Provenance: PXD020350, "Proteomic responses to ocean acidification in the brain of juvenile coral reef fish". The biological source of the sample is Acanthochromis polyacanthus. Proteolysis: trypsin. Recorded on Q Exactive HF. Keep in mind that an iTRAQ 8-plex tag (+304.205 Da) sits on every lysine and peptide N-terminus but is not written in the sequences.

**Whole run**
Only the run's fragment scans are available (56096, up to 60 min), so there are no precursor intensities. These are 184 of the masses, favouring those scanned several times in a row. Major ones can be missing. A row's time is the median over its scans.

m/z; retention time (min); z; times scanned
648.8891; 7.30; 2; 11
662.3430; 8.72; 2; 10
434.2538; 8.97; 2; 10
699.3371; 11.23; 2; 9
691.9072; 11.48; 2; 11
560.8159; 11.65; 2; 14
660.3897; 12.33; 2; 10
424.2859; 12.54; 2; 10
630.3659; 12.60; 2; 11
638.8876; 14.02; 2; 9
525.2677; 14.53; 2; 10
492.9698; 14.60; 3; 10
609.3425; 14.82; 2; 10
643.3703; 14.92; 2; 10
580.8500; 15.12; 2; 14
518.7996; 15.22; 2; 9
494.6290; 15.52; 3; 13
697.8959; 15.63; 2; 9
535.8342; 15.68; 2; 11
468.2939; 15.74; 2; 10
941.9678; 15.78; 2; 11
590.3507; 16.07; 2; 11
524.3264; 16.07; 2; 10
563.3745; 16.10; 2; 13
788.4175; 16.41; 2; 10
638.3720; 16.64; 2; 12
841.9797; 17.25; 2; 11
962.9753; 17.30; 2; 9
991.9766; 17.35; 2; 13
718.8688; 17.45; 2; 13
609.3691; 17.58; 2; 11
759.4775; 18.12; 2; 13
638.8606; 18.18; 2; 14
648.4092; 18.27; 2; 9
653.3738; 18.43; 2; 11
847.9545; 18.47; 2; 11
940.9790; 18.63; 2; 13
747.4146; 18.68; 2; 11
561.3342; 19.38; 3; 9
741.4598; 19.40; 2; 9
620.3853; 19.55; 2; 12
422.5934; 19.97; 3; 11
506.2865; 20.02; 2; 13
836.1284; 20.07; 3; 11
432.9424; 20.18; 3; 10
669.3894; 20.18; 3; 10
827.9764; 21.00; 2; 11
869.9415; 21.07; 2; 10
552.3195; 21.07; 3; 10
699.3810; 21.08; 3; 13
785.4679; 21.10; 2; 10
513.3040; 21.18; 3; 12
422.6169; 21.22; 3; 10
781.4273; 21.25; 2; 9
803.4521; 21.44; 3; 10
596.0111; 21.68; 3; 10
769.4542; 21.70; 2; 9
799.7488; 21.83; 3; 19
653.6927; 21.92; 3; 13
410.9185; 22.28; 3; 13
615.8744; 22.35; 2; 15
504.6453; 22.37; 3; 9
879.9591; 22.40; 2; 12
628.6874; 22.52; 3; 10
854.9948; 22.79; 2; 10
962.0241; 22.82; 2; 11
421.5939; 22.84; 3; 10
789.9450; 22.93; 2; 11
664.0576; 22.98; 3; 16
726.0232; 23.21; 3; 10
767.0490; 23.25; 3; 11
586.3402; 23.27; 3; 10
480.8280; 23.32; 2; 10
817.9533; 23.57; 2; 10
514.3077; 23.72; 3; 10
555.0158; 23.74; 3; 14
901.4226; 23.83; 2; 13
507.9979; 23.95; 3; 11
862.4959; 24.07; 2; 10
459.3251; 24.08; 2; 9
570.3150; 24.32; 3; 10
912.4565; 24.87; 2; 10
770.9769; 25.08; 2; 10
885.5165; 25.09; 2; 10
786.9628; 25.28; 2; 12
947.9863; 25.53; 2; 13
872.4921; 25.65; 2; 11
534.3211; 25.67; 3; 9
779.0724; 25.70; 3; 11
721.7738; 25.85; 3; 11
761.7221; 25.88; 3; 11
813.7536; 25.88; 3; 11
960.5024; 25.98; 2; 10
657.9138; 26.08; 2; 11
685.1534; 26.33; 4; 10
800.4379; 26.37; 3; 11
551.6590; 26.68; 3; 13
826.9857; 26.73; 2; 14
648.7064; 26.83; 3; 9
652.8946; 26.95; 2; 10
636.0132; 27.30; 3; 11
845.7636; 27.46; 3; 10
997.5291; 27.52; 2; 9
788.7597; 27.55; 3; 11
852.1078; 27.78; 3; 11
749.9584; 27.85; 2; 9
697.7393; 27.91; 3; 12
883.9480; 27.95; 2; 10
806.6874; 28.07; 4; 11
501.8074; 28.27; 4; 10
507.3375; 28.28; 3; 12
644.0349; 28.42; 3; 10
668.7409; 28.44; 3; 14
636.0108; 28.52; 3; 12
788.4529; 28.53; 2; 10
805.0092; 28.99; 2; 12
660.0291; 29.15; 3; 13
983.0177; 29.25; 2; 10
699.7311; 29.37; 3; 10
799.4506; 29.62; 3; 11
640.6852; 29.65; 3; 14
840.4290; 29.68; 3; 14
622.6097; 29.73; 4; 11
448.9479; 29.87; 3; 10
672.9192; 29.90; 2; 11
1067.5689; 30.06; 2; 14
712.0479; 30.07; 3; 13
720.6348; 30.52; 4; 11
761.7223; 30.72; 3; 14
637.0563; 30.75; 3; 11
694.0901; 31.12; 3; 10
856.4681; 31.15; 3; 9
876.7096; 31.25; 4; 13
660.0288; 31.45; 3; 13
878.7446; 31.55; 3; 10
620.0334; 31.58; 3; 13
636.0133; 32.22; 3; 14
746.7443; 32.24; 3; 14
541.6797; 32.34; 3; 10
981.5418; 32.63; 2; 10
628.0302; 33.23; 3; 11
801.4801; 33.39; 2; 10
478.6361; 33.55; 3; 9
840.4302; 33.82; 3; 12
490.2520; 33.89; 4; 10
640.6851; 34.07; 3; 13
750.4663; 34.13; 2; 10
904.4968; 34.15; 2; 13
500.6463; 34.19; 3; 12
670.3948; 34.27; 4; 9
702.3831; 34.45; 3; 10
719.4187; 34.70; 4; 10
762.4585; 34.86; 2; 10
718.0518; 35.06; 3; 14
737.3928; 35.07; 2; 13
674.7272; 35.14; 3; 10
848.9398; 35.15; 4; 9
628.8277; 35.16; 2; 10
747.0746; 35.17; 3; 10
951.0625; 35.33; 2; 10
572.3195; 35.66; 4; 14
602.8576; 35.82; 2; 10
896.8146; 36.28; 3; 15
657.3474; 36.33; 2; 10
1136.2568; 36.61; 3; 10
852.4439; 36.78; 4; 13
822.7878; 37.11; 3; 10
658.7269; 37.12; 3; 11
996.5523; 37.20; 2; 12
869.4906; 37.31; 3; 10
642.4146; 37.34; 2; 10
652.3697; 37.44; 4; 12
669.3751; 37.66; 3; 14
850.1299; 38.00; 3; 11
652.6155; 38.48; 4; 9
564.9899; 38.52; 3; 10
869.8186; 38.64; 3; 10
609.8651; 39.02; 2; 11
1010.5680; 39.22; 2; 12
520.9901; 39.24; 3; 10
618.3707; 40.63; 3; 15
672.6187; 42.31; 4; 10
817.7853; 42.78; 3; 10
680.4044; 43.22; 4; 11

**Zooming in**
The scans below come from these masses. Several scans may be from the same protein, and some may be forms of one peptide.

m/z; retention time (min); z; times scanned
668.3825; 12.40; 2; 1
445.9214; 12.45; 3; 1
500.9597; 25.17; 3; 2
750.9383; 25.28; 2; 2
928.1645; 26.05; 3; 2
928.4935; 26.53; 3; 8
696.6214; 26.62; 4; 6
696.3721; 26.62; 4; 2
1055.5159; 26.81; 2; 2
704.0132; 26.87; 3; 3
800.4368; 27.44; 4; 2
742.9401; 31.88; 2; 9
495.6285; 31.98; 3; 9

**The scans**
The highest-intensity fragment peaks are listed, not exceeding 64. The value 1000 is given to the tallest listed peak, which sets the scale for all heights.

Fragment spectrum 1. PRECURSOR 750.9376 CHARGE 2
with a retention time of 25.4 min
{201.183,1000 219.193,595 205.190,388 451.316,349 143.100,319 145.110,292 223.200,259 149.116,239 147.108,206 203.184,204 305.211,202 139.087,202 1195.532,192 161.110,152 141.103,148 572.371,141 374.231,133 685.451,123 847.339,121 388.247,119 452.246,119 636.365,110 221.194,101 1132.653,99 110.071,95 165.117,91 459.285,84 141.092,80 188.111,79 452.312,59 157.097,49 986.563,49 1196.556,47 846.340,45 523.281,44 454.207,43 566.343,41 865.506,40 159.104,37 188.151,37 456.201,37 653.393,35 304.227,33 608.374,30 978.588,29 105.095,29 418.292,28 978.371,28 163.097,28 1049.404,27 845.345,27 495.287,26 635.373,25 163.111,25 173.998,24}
Marked peaks:
y1 +K 451.316
y2 +D 566.343
y4 +IW 865.506
y5 +L 978.588
b1 +M[+15.9949] 452.246
b2 +A 523.281
b3 +L 636.365
b2-CH4SO 459.285
b3-CH4SO 572.371
b4-CH4SO 685.451
a2 495.287
a3 608.374
whole tag 305.211
Ranked matches:
- M[+15.9949]ALIWDK (fairly confident)
Source protein: Dihydropyrimidinase like 3 (A0A3Q1GHY4)

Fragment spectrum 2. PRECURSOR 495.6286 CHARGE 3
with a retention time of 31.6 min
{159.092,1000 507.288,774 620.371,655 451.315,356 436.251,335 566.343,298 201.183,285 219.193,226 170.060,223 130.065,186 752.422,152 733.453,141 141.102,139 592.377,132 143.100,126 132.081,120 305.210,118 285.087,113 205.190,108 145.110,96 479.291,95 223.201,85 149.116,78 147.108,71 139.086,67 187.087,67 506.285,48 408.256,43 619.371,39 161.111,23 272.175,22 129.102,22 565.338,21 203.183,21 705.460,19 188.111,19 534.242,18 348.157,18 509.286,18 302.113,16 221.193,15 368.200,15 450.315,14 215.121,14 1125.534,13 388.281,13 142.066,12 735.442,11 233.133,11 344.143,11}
Against scan 1, the neutral mass is about 16.00 Da lighter. The peaks in common include scan 1's y1 and y2. Shifted by that mass: scan 1's b1 to 436.251, b2 to 507.288, b3 to 620.371.
Marked peaks:
y1 +K 451.315
y2 +D 566.343
y3 +W 752.422
b1 +M 436.251
b2 +A 507.288
b3 +L 620.371
b4 +I 733.453
y3-NH3++ 368.200
a1 408.256
a2 479.291
a3 592.377
a4 705.460
internal WD 302.113
Imm-W 159.092
whole tag 305.210
Ranked matches:
- MALIWDK (confident)
Source protein: Dihydropyrimidinase like 3 (A0A3Q1GHY4)

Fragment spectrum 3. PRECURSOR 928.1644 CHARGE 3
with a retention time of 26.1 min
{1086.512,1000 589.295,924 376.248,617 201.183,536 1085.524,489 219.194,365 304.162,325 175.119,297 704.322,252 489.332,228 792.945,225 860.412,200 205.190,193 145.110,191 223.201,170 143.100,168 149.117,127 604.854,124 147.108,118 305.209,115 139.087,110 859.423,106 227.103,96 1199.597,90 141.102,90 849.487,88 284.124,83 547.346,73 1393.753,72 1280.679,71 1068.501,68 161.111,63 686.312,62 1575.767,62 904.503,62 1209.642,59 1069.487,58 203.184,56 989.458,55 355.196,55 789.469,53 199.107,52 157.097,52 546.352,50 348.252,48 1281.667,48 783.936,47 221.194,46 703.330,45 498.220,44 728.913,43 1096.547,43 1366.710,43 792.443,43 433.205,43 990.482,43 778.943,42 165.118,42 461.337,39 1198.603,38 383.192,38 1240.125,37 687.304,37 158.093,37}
Marked peaks:
y1 +R 175.119
y2 +E 304.162
y3 +E 433.205
y5 +GV 589.295
y6 +N 703.330
y8 +GV 859.423
y10 +PE 1085.524
y11 +I 1198.603
b1 +A 376.248
b2 +I 489.332
b3 +G 546.352
b5++ +KD 547.346
b6++ +D 604.854
b8++ +FT 728.913
b9++ +Q 792.945
b10++ +I 849.487
y1-NH3 158.093
y6-NH3 686.312
y10-NH3 1068.501
b9-H2O++ 783.936
a1 348.252
a2 461.337
internal GV 157.097
internal PE-CO 199.107
internal PE 227.103
internal PEG 284.124
internal PEGV 383.192
Ranked matches:
- AIGKDDFTQIPEGVNGVEER (confident)
Source protein: Dihydropyrimidinase like 3 (A0A3Q1GHY4)

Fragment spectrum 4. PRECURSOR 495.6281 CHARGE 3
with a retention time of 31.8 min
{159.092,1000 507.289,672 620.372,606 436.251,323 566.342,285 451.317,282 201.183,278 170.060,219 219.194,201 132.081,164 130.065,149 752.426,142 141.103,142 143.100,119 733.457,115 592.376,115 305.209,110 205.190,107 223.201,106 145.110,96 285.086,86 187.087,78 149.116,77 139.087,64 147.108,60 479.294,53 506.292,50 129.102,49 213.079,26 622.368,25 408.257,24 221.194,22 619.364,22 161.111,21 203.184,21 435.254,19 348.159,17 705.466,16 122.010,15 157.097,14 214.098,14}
Same precursor as scan 2 and at about the same time. Recurring here: scan 2's b1, b2, b3, b4, y1, y2 and y3.
Marked peaks:
y1 +K 451.317
y2 +D 566.342
y3 +W 752.426
b1 +M 436.251
b2 +A 507.289
b3 +L 620.372
b4 +I 733.457
a1 408.257
a2 479.294
a3 592.376
a4 705.466
Imm-W 159.092
whole tag 305.209
Ranked matches:
- MALIWDK (confident)
Source protein: Dihydropyrimidinase like 3 (A0A3Q1GHY4)

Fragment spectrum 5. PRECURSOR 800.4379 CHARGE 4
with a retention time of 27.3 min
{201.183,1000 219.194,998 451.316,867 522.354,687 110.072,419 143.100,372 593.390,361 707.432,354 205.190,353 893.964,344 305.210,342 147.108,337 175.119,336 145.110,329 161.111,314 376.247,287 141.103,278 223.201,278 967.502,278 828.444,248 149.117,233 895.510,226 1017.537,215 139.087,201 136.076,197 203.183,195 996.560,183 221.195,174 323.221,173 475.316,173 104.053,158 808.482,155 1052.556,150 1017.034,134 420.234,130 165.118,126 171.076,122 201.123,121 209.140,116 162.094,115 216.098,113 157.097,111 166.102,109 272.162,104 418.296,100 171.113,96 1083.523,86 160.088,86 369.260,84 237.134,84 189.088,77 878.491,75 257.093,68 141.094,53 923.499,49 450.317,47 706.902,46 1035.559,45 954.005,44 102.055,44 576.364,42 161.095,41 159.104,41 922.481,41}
Marked peaks:
y1 +K 451.316
y2 +A 522.354
y3 +A 593.390
y4 +N 707.432
y5 +T 808.482
y6 +S 895.510
y7 +T 996.560
b1 +A 376.247
b2 +V 475.316
b3 +T 576.364
b8++ 706.902
b10++ +EN 828.444
b11++ +M 893.964
b12++ +F 967.502
b13++ +V 1017.034
b14++ +A 1052.556
y6-NH3 878.491
Imm-E 102.055
Imm-M 104.053
whole tag 305.210
b13++ M+1 1017.537
Ranked matches:
- AVTTGKMDENMFVAVTSTNAAK (confident)
Source protein: Dihydropyrimidinase like 3 (A0A3Q1GHY4)

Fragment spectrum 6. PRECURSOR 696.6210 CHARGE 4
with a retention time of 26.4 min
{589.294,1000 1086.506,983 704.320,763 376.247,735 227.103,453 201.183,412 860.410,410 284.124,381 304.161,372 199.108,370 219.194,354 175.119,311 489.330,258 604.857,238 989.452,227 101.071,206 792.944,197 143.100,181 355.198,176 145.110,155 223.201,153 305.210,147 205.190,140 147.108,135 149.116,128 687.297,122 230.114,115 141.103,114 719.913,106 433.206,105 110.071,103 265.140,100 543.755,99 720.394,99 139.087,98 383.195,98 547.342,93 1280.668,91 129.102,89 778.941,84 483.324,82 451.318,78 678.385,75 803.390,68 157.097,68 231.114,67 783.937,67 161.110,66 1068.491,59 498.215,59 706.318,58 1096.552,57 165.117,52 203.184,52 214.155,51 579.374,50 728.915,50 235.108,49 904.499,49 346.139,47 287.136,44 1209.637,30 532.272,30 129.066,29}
Compared with scan 3, this peptide measures about 0.98 Da heavier. Recurring here: scan 3's b5++, b6++, b8++, b9++, y1, y2, y3 and y5. Shifted by that mass: that scan's y6 to 704.320, y8 to 860.410, y10 to 1086.506.
Marked peaks:
y1 +R 175.119
y2 +E 304.161
y3 +E 433.206
y4 +V 532.272
y5 +G 589.294
y6 +N[+0.9840] 704.320
y7 +V 803.390
y8 +G 860.410
y9 +E 989.452
y10 +P 1086.506
y10++ 543.755
b1 +A 376.247
b2 +I 489.330
b5++ +GKD 547.342
b6++ +D 604.857
b7++ +F 678.385
b8++ +T 728.915
b9++ +Q 792.944
y2-NH3 287.136
y6-NH3 687.297
y10-H2O 1068.491
b8-H2O++ 719.913
b9-H2O++ 783.937
internal GV-CO 129.102
internal GV 157.097
internal PE-CO 199.108
internal PE 227.103
internal TQ 230.114
internal PEG 284.124
internal PEGV 383.195
internal PEGVN[+0.9840] 498.215
Imm-Q 101.071
whole tag 305.210
Ranked matches:
- AIGKDDFTQIPEGVN[+0.9840]GVEER (confident)
Source protein: Dihydropyrimidinase like 3 (A0A3Q1GHY4)

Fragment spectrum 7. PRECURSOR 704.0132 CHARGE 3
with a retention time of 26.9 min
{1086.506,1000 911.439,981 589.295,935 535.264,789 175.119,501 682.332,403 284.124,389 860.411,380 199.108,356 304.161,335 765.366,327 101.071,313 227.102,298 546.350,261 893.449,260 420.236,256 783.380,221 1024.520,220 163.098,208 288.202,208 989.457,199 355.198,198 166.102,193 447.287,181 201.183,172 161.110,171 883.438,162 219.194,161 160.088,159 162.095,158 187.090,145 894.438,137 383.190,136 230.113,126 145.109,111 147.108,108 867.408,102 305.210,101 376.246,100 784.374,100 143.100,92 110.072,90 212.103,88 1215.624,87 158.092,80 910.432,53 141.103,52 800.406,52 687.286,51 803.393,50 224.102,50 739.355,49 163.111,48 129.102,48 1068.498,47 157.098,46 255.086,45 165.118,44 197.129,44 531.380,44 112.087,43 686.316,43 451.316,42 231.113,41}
Against scan 6, the neutral mass is about 673.44 Da lighter. The peaks in common include that scan's y1, y2, y5, y7, y8, y9 and y10.
Marked peaks:
y1 +R 175.119
y2 +E 304.161
y5 +GVE 589.295
y7 +VN[+0.9840] 803.393
y8 +G 860.411
y9 +E 989.457
y10 +P 1086.506
b1 +D 420.236
b2 +D 535.264
b3 +F 682.332
b4 +T 783.380
b5 +Q 911.439
b6 +I 1024.520
y1-NH3 158.092
y6-H2O 686.316
y6-NH3 687.286
y10-H2O 1068.498
b4-H2O 765.366
internal GV-CO 129.102
internal GV 157.098
internal PE-CO 199.108
internal TQ-H2O 212.103
internal PE 227.102
internal TQ 230.113
internal PEG 284.124
internal PEGV 383.190
Imm-Q 101.071
Imm-R-NH3 112.087
whole tag 305.210
Ranked matches:
- DDFTQIPEGVN[+0.9840]GVEER (confident)
Source protein: Dihydropyrimidinase like 3 (A0A3Q1GHY4)

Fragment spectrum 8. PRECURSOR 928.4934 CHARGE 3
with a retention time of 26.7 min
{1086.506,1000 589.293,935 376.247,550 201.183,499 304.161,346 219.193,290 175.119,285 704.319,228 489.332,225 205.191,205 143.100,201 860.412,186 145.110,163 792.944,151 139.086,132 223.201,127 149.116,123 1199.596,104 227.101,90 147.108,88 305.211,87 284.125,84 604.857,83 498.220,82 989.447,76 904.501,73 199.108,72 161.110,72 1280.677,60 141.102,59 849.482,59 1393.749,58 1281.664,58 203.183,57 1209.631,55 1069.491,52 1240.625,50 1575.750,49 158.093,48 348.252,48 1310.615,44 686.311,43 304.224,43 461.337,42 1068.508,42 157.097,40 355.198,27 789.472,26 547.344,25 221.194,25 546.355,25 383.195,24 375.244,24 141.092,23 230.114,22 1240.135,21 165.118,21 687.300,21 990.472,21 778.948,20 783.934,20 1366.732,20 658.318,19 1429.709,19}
Same neutral mass as scan 6, at another charge and at about the same time. The peaks in common include scan 6's b9++, y1, y2, y5, y6, y8, y9 and y10.
Marked peaks:
y1 +R 175.119
y2 +E 304.161
y5 +GVE 589.293
y6 +N[+0.9840] 704.319
y8 +GV 860.412
y9 +E 989.447
y10 +P 1086.506
y11 +I 1199.596
y14 +FTQ 1575.750
b1 +A 376.247
b2 +I 489.332
b3 +G 546.355
b5++ +KD 547.344
b6++ +D 604.857
b9++ +FTQ 792.944
b10++ +I 849.482
y1-NH3 158.093
y6-H2O 686.311
y6-NH3 687.300
y12-NH3 1310.615
b9-H2O++ 783.934
a1 348.252
a2 461.337
internal GV 157.097
internal PE-CO 199.108
internal PE 227.101
internal TQ 230.114
internal PEG 284.125
internal PEGV 383.195
internal PEGVN[+0.9840] 498.220
whole tag 305.211
Ranked matches:
- AIGKDDFTQIPEGVN[+0.9840]GVEER (confident)
Source protein: Dihydropyrimidinase like 3 (A0A3Q1GHY4)

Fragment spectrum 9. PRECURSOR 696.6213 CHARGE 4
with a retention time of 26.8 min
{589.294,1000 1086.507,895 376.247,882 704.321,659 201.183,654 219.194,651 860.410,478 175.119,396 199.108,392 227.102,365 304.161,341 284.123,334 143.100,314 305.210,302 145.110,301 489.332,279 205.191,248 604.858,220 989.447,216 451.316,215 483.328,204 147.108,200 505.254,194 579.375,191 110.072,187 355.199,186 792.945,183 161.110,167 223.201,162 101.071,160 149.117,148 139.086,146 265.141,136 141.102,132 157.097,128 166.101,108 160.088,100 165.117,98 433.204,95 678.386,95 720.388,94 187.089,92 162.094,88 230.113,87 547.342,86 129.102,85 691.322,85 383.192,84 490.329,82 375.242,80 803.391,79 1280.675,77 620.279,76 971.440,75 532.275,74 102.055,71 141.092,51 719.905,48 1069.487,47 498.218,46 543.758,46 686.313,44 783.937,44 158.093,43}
The same precursor as scan 6 and at about the same time. The peaks in common include that scan's y4, y5, y6, y7, y8, y9, y10 and y10++.
Marked peaks:
y1 +R 175.119
y2 +E 304.161
y3 +E 433.204
y4 +V 532.275
y5 +G 589.294
y6 +N[+0.9840] 704.321
y7 +V 803.391
y8 +G 860.410
y9 +E 989.447
y10 +P 1086.507
y10++ 543.758
b1 +A 376.247
b2 +I 489.332
b5++ +GKD 547.342
b6++ +D 604.858
b7++ +F 678.386
b9++ +TQ 792.945
y1-NH3 158.093
y6-H2O 686.313
y9-H2O 971.440
y10-NH3 1069.487
b8-H2O++ 719.905
b9-H2O++ 783.937
internal GV-CO 129.102
internal GV 157.097
internal PE-CO 199.108
internal PE 227.102
internal TQ 230.113
internal PEG 284.123
internal PEGV 383.192
internal GK 490.329
internal PEGVN[+0.9840] 498.218
Imm-Q 101.071
Imm-E 102.055
whole tag 305.210
Ranked matches:
- AIGKDDFTQIPEGVN[+0.9840]GVEER (confident)
Source protein: Dihydropyrimidinase like 3 (A0A3Q1GHY4)

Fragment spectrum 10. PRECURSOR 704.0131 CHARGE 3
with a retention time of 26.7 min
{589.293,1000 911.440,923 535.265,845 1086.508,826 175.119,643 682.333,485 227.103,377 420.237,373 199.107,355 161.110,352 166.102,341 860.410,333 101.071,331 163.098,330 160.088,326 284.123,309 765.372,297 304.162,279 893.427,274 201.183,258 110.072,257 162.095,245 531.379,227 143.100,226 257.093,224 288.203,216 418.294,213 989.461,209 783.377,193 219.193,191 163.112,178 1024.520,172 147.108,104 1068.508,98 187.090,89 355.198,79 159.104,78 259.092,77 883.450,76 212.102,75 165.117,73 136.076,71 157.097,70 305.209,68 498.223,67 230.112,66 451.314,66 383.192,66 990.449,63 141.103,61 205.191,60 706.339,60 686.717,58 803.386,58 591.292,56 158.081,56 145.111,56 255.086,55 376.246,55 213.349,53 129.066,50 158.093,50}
Same precursor as scan 7 and at about the same time. Shared peaks include that scan's b6, y1, y2, y5, y7, y8, y9 and y10.
Marked peaks:
y1 +R 175.119
y2 +E 304.162
y5 +GVE 589.293
y7 +VN[+0.9840] 803.386
y8 +G 860.410
y9 +E 989.461
y10 +P 1086.508
b1 +D 420.237
b2 +D 535.265
b3 +F 682.333
b4 +T 783.377
b5 +Q 911.440
b6 +I 1024.520
y1-NH3 158.093
y10-H2O 1068.508
y11-H2O++ 591.292
y13-NH3++ 706.339
b4-H2O 765.372
b5-H2O 893.427
a5 883.450
internal GV 157.097
internal PE-CO 199.107
internal TQ-H2O 212.102
internal PE 227.103
internal TQ 230.112
internal EE 259.092
internal PEG 284.123
internal PEGV 383.192
Imm-Q 101.071
Ranked matches:
- DDFTQIPEGVN[+0.9840]GVEER (confident)
Source protein: Dihydropyrimidinase like 3 (A0A3Q1GHY4)

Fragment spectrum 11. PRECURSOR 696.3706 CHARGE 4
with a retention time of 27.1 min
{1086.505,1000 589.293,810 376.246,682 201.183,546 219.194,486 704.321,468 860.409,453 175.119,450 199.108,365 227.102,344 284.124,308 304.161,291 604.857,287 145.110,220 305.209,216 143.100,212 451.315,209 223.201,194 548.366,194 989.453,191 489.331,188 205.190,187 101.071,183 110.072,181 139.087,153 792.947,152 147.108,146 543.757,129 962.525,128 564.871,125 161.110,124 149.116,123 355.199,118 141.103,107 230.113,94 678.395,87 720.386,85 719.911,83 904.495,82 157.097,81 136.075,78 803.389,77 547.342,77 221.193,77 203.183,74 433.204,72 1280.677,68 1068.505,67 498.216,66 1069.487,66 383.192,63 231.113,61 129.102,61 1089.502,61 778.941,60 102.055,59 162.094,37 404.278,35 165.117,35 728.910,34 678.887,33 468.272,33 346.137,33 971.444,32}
Same neutral mass as scan 3, in a different charge state. Recurring here: scan 3's b5++, b6++, b8++, b9++, y1, y2, y3 and y5.
Marked peaks:
y1 +R 175.119
y2 +E 304.161
y3 +E 433.204
y5 +GV 589.293
b1 +A 376.246
b2 +I 489.331
b5++ +GKD 547.342
b6++ +D 604.857
b7++ +F 678.395
b8++ +T 728.910
b9++ +Q 792.947
b12++ +IPE 962.525
y9-NH3 971.444
y10-NH3 1068.505
b8-H2O++ 719.911
internal PEG 284.124
internal PEGV 383.192
internal GKDD 720.386
Imm-Q 101.071
Imm-E 102.055
Ranked matches:
- AIGKDDFTQIPEGVNGVEER (fairly confident)
Source protein: Dihydropyrimidinase like 3 (A0A3Q1GHY4)

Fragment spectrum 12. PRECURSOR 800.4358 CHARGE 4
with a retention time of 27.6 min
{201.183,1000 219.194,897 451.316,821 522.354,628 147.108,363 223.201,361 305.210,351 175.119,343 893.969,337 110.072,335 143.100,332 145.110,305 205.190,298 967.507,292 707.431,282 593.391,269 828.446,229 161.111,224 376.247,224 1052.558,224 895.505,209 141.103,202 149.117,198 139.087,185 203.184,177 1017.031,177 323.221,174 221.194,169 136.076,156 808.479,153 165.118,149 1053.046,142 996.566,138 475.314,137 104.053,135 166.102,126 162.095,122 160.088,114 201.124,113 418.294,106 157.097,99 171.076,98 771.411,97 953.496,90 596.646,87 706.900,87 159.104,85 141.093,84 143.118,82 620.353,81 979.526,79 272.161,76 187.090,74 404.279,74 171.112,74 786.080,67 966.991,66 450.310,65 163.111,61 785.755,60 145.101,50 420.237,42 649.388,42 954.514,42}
The same precursor as scan 5 and at about the same time. Recurring here: scan 5's b14++, y1, y2, y3, y4, y5, y6 and y7.
Marked peaks:
y1 +K 451.316
y2 +A 522.354
y3 +A 593.391
y4 +N 707.431
y5 +T 808.479
y6 +S 895.505
y7 +T 996.566
b1 +A 376.247
b2 +V 475.314
b7++ 649.388
b8++ +D 706.900
b9++ +E 771.411
b10++ +N 828.446
b11++ +M 893.969
b12++ +F 967.507
b13++ +V 1017.031
b14++ +A 1052.558
y7-NH3 979.526
internal AVT 272.161
Imm-M 104.053
whole tag 305.210
Ranked matches:
- AVTTGKMDENMFVAVTSTNAAK (confident)
Source protein: Dihydropyrimidinase like 3 (A0A3Q1GHY4)

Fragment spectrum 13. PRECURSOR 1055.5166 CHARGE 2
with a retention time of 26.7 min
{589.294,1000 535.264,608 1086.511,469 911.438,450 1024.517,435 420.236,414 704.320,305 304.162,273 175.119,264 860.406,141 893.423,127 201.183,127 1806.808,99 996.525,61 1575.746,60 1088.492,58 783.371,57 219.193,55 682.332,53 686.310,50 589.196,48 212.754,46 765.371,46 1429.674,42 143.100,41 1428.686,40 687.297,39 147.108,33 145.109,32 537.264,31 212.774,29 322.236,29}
The same neutral mass as scan 7, at another charge and at about the same time. Shared peaks include that scan's b4, b5, b6, y1, y2, y5, y8 and y10.
Marked peaks:
y1 +R 175.119
y2 +E 304.162
y5 +GVE 589.294
y6 +N[+0.9840] 704.320
y8 +GV 860.406
y10 +PE 1086.511
y13 +TQI 1428.686
y14 +F 1575.746
b1 +D 420.236
b2 +D 535.264
b3 +F 682.332
b4 +T 783.371
b5 +Q 911.438
b6 +I 1024.517
y6-H2O 686.310
y6-NH3 687.297
b4-H2O 765.371
b5-H2O 893.423
a6 996.525
Ranked matches:
- DDFTQIPEGVN[+0.9840]GVEER (confident)
Source protein: Dihydropyrimidinase like 3 (A0A3Q1GHY4)

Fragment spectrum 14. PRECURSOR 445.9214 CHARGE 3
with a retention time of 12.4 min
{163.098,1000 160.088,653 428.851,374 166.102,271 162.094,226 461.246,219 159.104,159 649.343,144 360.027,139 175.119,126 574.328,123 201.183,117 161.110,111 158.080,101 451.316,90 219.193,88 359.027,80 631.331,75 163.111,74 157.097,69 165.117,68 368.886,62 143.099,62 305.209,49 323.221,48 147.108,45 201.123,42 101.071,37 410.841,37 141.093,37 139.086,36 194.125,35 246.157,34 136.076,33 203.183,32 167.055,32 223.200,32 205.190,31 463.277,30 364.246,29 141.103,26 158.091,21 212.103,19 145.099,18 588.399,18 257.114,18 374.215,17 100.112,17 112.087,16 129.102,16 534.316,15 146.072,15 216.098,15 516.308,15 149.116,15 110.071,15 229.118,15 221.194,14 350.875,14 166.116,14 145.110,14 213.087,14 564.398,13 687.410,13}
Marked peaks:
y1 +R 175.119
y2 +A 246.157
y3 +Q 374.215
y4 +S 461.246
y5 +I 574.328
y6 +I 687.410
b2 +SA 463.277
b3 +A 534.316
b4 +D 649.343
y1-NH3 158.091
b3-H2O 516.308
b4-H2O 631.331
a1 364.246
Imm-Q 101.071
Imm-R-NH3 112.087
whole tag 305.209
Ranked matches:
- SAADIISQAR (confident)
Source protein: Dihydropyrimidinase like 3 (A0A3Q1GHY4)

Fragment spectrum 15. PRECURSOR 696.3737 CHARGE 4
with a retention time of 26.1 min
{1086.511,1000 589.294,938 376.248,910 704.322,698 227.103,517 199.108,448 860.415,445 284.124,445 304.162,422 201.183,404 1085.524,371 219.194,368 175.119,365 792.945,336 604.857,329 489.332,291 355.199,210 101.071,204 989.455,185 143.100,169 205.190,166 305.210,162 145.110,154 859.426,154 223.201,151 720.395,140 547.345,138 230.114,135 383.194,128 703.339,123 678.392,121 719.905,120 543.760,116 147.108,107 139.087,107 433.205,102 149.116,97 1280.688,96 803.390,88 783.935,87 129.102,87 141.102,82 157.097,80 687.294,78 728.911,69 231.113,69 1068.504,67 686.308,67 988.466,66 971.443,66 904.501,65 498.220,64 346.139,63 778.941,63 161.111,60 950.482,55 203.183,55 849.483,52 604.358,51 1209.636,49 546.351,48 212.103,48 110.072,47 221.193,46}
Same neutral mass as scan 3, at another charge and at about the same time. The peaks in common include that scan's b10++, y1, y2, y3, y5, y6, y8 and y10.
Marked peaks:
y1 +R 175.119
y2 +E 304.162
y3 +E 433.205
y5 +GV 589.294
y6 +N 703.339
y8 +GV 859.426
y9 +E 988.466
y10 +P 1085.524
b1 +A 376.248
b2 +I 489.332
b3 +G 546.351
b5++ +KD 547.345
b6++ +D 604.857
b7++ +F 678.392
b8++ +T 728.911
b9++ +Q 792.945
b10++ +I 849.483
y6-NH3 686.308
y9-NH3 971.443
y10-NH3 1068.504
b8-H2O++ 719.905
b8-NH3++ 720.395
b9-H2O++ 783.935
internal GV-CO 129.102
internal GV 157.097
internal PE-CO 199.108
internal TQ-H2O 212.103
internal PE 227.103
internal TQ 230.114
internal PEG 284.124
internal PEGV 383.194
Imm-Q 101.071
whole tag 305.210
Ranked matches:
- AIGKDDFTQIPEGVNGVEER (confident)
Source protein: Dihydropyrimidinase like 3 (A0A3Q1GHY4)

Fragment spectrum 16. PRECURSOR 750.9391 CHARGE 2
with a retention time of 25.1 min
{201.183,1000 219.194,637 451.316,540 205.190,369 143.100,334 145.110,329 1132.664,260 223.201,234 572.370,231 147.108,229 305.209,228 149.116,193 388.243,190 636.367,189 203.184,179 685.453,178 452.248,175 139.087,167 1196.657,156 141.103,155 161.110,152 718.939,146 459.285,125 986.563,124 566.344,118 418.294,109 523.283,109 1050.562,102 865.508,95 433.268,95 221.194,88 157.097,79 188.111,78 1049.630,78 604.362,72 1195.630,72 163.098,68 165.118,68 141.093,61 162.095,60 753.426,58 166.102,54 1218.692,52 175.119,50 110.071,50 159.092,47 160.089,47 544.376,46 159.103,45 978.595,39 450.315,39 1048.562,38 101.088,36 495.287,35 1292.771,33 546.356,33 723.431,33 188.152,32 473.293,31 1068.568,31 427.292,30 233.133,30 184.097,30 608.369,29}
The same precursor as scan 1 and at about the same time. Recurring here: that scan's b1, b2, b3, y1, y2, y4 and y5.
Marked peaks:
y1 +K 451.316
y2 +D 566.344
y4 +IW 865.508
y5 +L 978.595
y6 +A 1049.630
b1 +M[+15.9949] 452.248
b2 +A 523.283
b3 +L 636.367
b6 +IWD 1050.562
b2-CH4SO 459.285
b3-CH4SO 572.370
b4-CH4SO 685.453
b6-CH4SO 986.563
a2 495.287
a3 608.369
p-CH4SO++ 718.939
Imm-W 159.092
Ranked matches:
- M[+15.9949]ALIWDK (confident)
Source protein: Dihydropyrimidinase like 3 (A0A3Q1GHY4)

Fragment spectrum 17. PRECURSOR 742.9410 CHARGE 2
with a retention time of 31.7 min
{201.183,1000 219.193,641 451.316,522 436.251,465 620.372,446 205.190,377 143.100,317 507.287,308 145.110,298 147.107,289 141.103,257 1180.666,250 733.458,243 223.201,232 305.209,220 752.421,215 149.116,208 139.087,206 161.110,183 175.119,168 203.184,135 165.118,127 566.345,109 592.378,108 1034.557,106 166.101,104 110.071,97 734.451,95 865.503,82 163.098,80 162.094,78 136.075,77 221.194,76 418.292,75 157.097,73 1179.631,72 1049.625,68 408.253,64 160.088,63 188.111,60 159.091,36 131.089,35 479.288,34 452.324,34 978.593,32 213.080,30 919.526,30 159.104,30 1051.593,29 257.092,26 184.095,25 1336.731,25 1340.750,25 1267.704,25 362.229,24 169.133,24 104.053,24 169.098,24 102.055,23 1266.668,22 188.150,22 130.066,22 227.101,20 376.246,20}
The same neutral mass as scan 2, at another charge and at about the same time. Recurring here: scan 2's b1, b2, b3, b4, y1, y2 and y3.
Marked peaks:
y1 +K 451.316
y2 +D 566.345
y3 +W 752.421
y4 +I 865.503
y5 +L 978.593
y6 +A 1049.625
b1 +M 436.251
b2 +A 507.287
b3 +L 620.372
b4 +I 733.458
b5 +W 919.526
b6 +D 1034.557
a1 408.253
a2 479.288
a3 592.378
Imm-M 104.053
Imm-W 159.091
whole tag 305.209
Ranked matches:
- MALIWDK (confident)
Source protein: Dihydropyrimidinase like 3 (A0A3Q1GHY4)

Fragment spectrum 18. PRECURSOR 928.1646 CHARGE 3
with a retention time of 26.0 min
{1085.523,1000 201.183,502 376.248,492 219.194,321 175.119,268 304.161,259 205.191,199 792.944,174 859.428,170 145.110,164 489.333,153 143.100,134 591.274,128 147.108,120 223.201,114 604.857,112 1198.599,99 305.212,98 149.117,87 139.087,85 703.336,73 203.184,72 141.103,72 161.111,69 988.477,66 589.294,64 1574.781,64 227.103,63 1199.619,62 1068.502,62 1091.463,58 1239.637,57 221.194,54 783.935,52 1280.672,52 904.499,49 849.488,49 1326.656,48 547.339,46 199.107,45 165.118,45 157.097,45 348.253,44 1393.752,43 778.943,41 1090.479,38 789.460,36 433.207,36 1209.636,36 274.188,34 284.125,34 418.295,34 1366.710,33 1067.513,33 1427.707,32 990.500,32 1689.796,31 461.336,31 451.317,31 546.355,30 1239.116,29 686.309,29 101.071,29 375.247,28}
Same precursor as scan 3 and at about the same time. Recurring here: that scan's y1, y2, y3, y5, y6, y8, y10 and y11.
Marked peaks:
y1 +R 175.119
y2 +E 304.161
y3 +E 433.207
y5 +GV 589.294
y6 +N 703.336
y8 +GV 859.428
y9 +E 988.477
y10 +P 1085.523
y11 +I 1198.599
y12 +Q 1326.656
y13 +T 1427.707
y14 +F 1574.781
y15 +D 1689.796
b1 +A 376.248
b2 +I 489.333
b3 +G 546.355
b5++ +KD 547.339
b6++ +D 604.857
b9++ +FTQ 792.944
b10++ +I 849.488
y6-NH3 686.309
y10-H2O 1067.513
y10-NH3 1068.502
b9-H2O++ 783.935
a1 348.253
a2 461.336
internal GV 157.097
internal PE-CO 199.107
internal PE 227.103
internal PEG 284.125
Imm-Q 101.071
whole tag 305.212
Ranked matches:
- AIGKDDFTQIPEGVNGVEER (confident)
Source protein: Dihydropyrimidinase like 3 (A0A3Q1GHY4)

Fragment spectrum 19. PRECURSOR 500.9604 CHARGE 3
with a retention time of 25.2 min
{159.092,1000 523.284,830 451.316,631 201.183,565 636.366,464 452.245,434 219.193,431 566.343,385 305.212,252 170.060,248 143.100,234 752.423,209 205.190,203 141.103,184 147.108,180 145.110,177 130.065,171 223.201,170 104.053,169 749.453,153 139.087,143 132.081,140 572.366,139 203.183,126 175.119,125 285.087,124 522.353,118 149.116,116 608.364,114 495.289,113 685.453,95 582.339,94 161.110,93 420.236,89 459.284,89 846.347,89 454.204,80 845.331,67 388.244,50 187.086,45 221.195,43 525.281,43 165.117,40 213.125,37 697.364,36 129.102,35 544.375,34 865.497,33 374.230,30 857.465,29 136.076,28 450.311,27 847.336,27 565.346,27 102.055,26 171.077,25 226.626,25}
Same neutral mass as scan 1, in a different charge state and at about the same time. The peaks in common include scan 1's b1, b2, b3, y1, y2 and y4.
Marked peaks:
y1 +K 451.316
y2 +D 566.343
y3 +W 752.423
y4 +I 865.497
b1 +M[+15.9949] 452.245
b2 +A 523.284
b3 +L 636.366
b4 +I 749.453
b2-CH4SO 459.284
b3-CH4SO 572.366
b4-CH4SO 685.453
p-NH3+++ 495.289
Imm-M 104.053
Imm-W 159.092
whole tag 305.212
Ranked matches:
- M[+15.9949]ALIWDK (confident)
Source protein: Dihydropyrimidinase like 3 (A0A3Q1GHY4)

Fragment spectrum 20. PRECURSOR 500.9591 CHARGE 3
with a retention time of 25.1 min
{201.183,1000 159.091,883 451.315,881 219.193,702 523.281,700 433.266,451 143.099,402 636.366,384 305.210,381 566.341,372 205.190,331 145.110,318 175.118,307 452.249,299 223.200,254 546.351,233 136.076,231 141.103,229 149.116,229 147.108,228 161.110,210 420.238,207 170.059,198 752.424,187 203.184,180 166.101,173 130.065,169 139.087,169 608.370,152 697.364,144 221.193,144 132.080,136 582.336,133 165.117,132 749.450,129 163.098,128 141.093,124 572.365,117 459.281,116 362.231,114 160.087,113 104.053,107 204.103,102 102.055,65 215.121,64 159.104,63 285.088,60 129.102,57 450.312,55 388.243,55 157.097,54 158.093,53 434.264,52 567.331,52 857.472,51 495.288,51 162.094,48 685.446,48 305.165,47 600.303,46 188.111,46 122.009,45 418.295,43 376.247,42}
Same precursor as scan 19 and at about the same time. Shared peaks include scan 19's b1, b2, b3, b4, y1, y2 and y3.
Marked peaks:
y1 +K 451.315
y2 +D 566.341
y3 +W 752.424
b1 +M[+15.9949] 452.249
b2 +A 523.281
b3 +L 636.366
b4 +I 749.450
b2-CH4SO 459.281
b3-CH4SO 572.365
a3 608.370
p-NH3+++ 495.288
Imm-M 104.053
Imm-W 159.091
whole tag 305.210
Ranked matches:
- M[+15.9949]ALIWDK (fairly confident)
Source protein: Dihydropyrimidinase like 3 (A0A3Q1GHY4)

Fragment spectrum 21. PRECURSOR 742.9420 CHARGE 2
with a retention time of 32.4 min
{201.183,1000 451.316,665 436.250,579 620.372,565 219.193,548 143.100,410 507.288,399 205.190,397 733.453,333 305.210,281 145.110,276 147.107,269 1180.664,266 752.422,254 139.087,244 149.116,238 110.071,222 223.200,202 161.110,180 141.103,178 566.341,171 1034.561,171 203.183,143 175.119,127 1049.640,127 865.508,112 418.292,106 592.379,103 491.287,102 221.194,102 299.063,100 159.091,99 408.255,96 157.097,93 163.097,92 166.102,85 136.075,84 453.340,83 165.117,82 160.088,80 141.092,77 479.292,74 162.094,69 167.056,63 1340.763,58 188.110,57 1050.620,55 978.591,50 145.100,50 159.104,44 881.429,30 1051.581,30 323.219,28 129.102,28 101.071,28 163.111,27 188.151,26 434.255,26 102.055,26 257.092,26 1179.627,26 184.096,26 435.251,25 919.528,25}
Same precursor as scan 17. The peaks in common include scan 17's b5, b6, y1, y2, y3, y4, y5 and y6.
Marked peaks:
y1 +K 451.316
y2 +D 566.341
y3 +W 752.422
y4 +I 865.508
y5 +L 978.591
y6 +A 1049.640
b1 +M 436.250
b2 +A 507.288
b3 +L 620.372
b4 +I 733.453
b5 +W 919.528
b6 +D 1034.561
a1 408.255
a2 479.292
a3 592.379
Imm-W 159.091
whole tag 305.210
Ranked matches:
- MALIWDK (confident)
Source protein: Dihydropyrimidinase like 3 (A0A3Q1GHY4)

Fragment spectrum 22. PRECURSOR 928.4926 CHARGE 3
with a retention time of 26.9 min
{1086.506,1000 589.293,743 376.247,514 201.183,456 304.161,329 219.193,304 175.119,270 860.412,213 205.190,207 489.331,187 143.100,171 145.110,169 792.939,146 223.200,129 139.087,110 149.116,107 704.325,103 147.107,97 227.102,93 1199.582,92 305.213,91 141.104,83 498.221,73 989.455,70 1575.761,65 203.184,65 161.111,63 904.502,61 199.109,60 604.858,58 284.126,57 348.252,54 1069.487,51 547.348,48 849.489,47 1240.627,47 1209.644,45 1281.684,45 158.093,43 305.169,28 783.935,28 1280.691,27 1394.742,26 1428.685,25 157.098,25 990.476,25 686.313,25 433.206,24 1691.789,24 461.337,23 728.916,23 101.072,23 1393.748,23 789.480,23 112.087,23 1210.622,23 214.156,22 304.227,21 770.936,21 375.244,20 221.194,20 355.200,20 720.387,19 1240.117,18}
Same neutral mass as scan 9, at another charge and at about the same time. Shared peaks include scan 9's y1, y2, y3, y5, y6, y8, y9 and y10.
Marked peaks:
y1 +R 175.119
y2 +E 304.161
y3 +E 433.206
y5 +GV 589.293
y6 +N[+0.9840] 704.325
y8 +GV 860.412
y9 +E 989.455
y10 +P 1086.506
y11 +I 1199.582
y13 +TQ 1428.685
y14 +F 1575.761
b1 +A 376.247
b2 +I 489.331
b5++ +GKD 547.348
b6++ +D 604.858
b8++ +FT 728.916
b9++ +Q 792.939
b10++ +I 849.489
y1-NH3 158.093
y6-H2O 686.313
y10-NH3 1069.487
b9-H2O++ 783.935
a1 348.252
a2 461.337
internal GV 157.098
internal PE-CO 199.109
internal PE 227.102
internal PEG 284.126
internal PEGVN[+0.9840] 498.221
internal GKDD 720.387
Imm-Q 101.072
Imm-R-NH3 112.087
whole tag 305.213
Ranked matches:
- AIGKDDFTQIPEGVN[+0.9840]GVEER (confident)
Source protein: Dihydropyrimidinase like 3 (A0A3Q1GHY4)

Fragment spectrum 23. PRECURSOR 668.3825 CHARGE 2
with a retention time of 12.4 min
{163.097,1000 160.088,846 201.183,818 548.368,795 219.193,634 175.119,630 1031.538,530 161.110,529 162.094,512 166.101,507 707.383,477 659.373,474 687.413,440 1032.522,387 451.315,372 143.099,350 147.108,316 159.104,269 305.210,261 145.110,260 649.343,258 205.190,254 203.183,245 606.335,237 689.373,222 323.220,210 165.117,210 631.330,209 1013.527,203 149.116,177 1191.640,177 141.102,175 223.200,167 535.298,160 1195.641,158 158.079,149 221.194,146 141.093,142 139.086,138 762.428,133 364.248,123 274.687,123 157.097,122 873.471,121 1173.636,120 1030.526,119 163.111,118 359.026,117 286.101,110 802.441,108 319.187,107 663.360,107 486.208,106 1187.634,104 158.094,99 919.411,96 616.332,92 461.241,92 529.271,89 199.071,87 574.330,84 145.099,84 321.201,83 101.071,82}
Same neutral mass as scan 14, at another charge and at about the same time. The peaks in common include that scan's b4, y1, y4, y5 and y6.
Marked peaks:
y1 +R 175.119
y4 +SQA 461.241
y5 +I 574.330
y6 +I 687.413
y7 +D 802.441
y8 +A 873.471
b4 649.343
b5 +I 762.428
y1-NH3 158.094
b4-H2O 631.330
a1 364.248
p-H2O++ 659.373
Imm-Q 101.071
whole tag 305.210
Ranked matches:
- SAADIISQAR (confident)
Source protein: Dihydropyrimidinase like 3 (A0A3Q1GHY4)

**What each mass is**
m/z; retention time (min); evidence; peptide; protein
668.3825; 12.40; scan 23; SAADIISQAR; Dihydropyrimidinase like 3 (A0A3Q1GHY4)
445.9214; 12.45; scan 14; SAADIISQAR; Dihydropyrimidinase like 3 (A0A3Q1GHY4)
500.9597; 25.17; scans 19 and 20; M[+15.9949]ALIWDK; Dihydropyrimidinase like 3 (A0A3Q1GHY4)
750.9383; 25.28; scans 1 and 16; M[+15.9949]ALIWDK; Dihydropyrimidinase like 3 (A0A3Q1GHY4)
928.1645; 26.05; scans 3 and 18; AIGKDDFTQIPEGVNGVEER; Dihydropyrimidinase like 3 (A0A3Q1GHY4)
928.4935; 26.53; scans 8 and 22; AIGKDDFTQIPEGVN[+0.9840]GVEER; Dihydropyrimidinase like 3 (A0A3Q1GHY4)
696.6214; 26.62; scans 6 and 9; AIGKDDFTQIPEGVN[+0.9840]GVEER; Dihydropyrimidinase like 3 (A0A3Q1GHY4)
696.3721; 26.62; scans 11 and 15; AIGKDDFTQIPEGVNGVEER; Dihydropyrimidinase like 3 (A0A3Q1GHY4)
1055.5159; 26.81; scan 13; DDFTQIPEGVN[+0.9840]GVEER; Dihydropyrimidinase like 3 (A0A3Q1GHY4)
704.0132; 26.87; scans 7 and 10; DDFTQIPEGVN[+0.9840]GVEER; Dihydropyrimidinase like 3 (A0A3Q1GHY4)
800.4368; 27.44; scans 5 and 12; AVTTGKMDENMFVAVTSTNAAK; Dihydropyrimidinase like 3 (A0A3Q1GHY4)
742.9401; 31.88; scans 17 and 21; MALIWDK; Dihydropyrimidinase like 3 (A0A3Q1GHY4)
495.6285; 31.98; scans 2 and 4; MALIWDK; Dihydropyrimidinase like 3 (A0A3Q1GHY4)

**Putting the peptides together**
- Scans 1, 2, 3, 4, 5, 6, 7, 8, 9, 10, 11, 12, 13, 14, 15, 16, 17, 18, 19, 20, 21, 22 and 23: 5 peptides of Dihydropyrimidinase like 3 (A0A3Q1GHY4). These scans cover residues 259-268 and 342-390 of its 575 residues.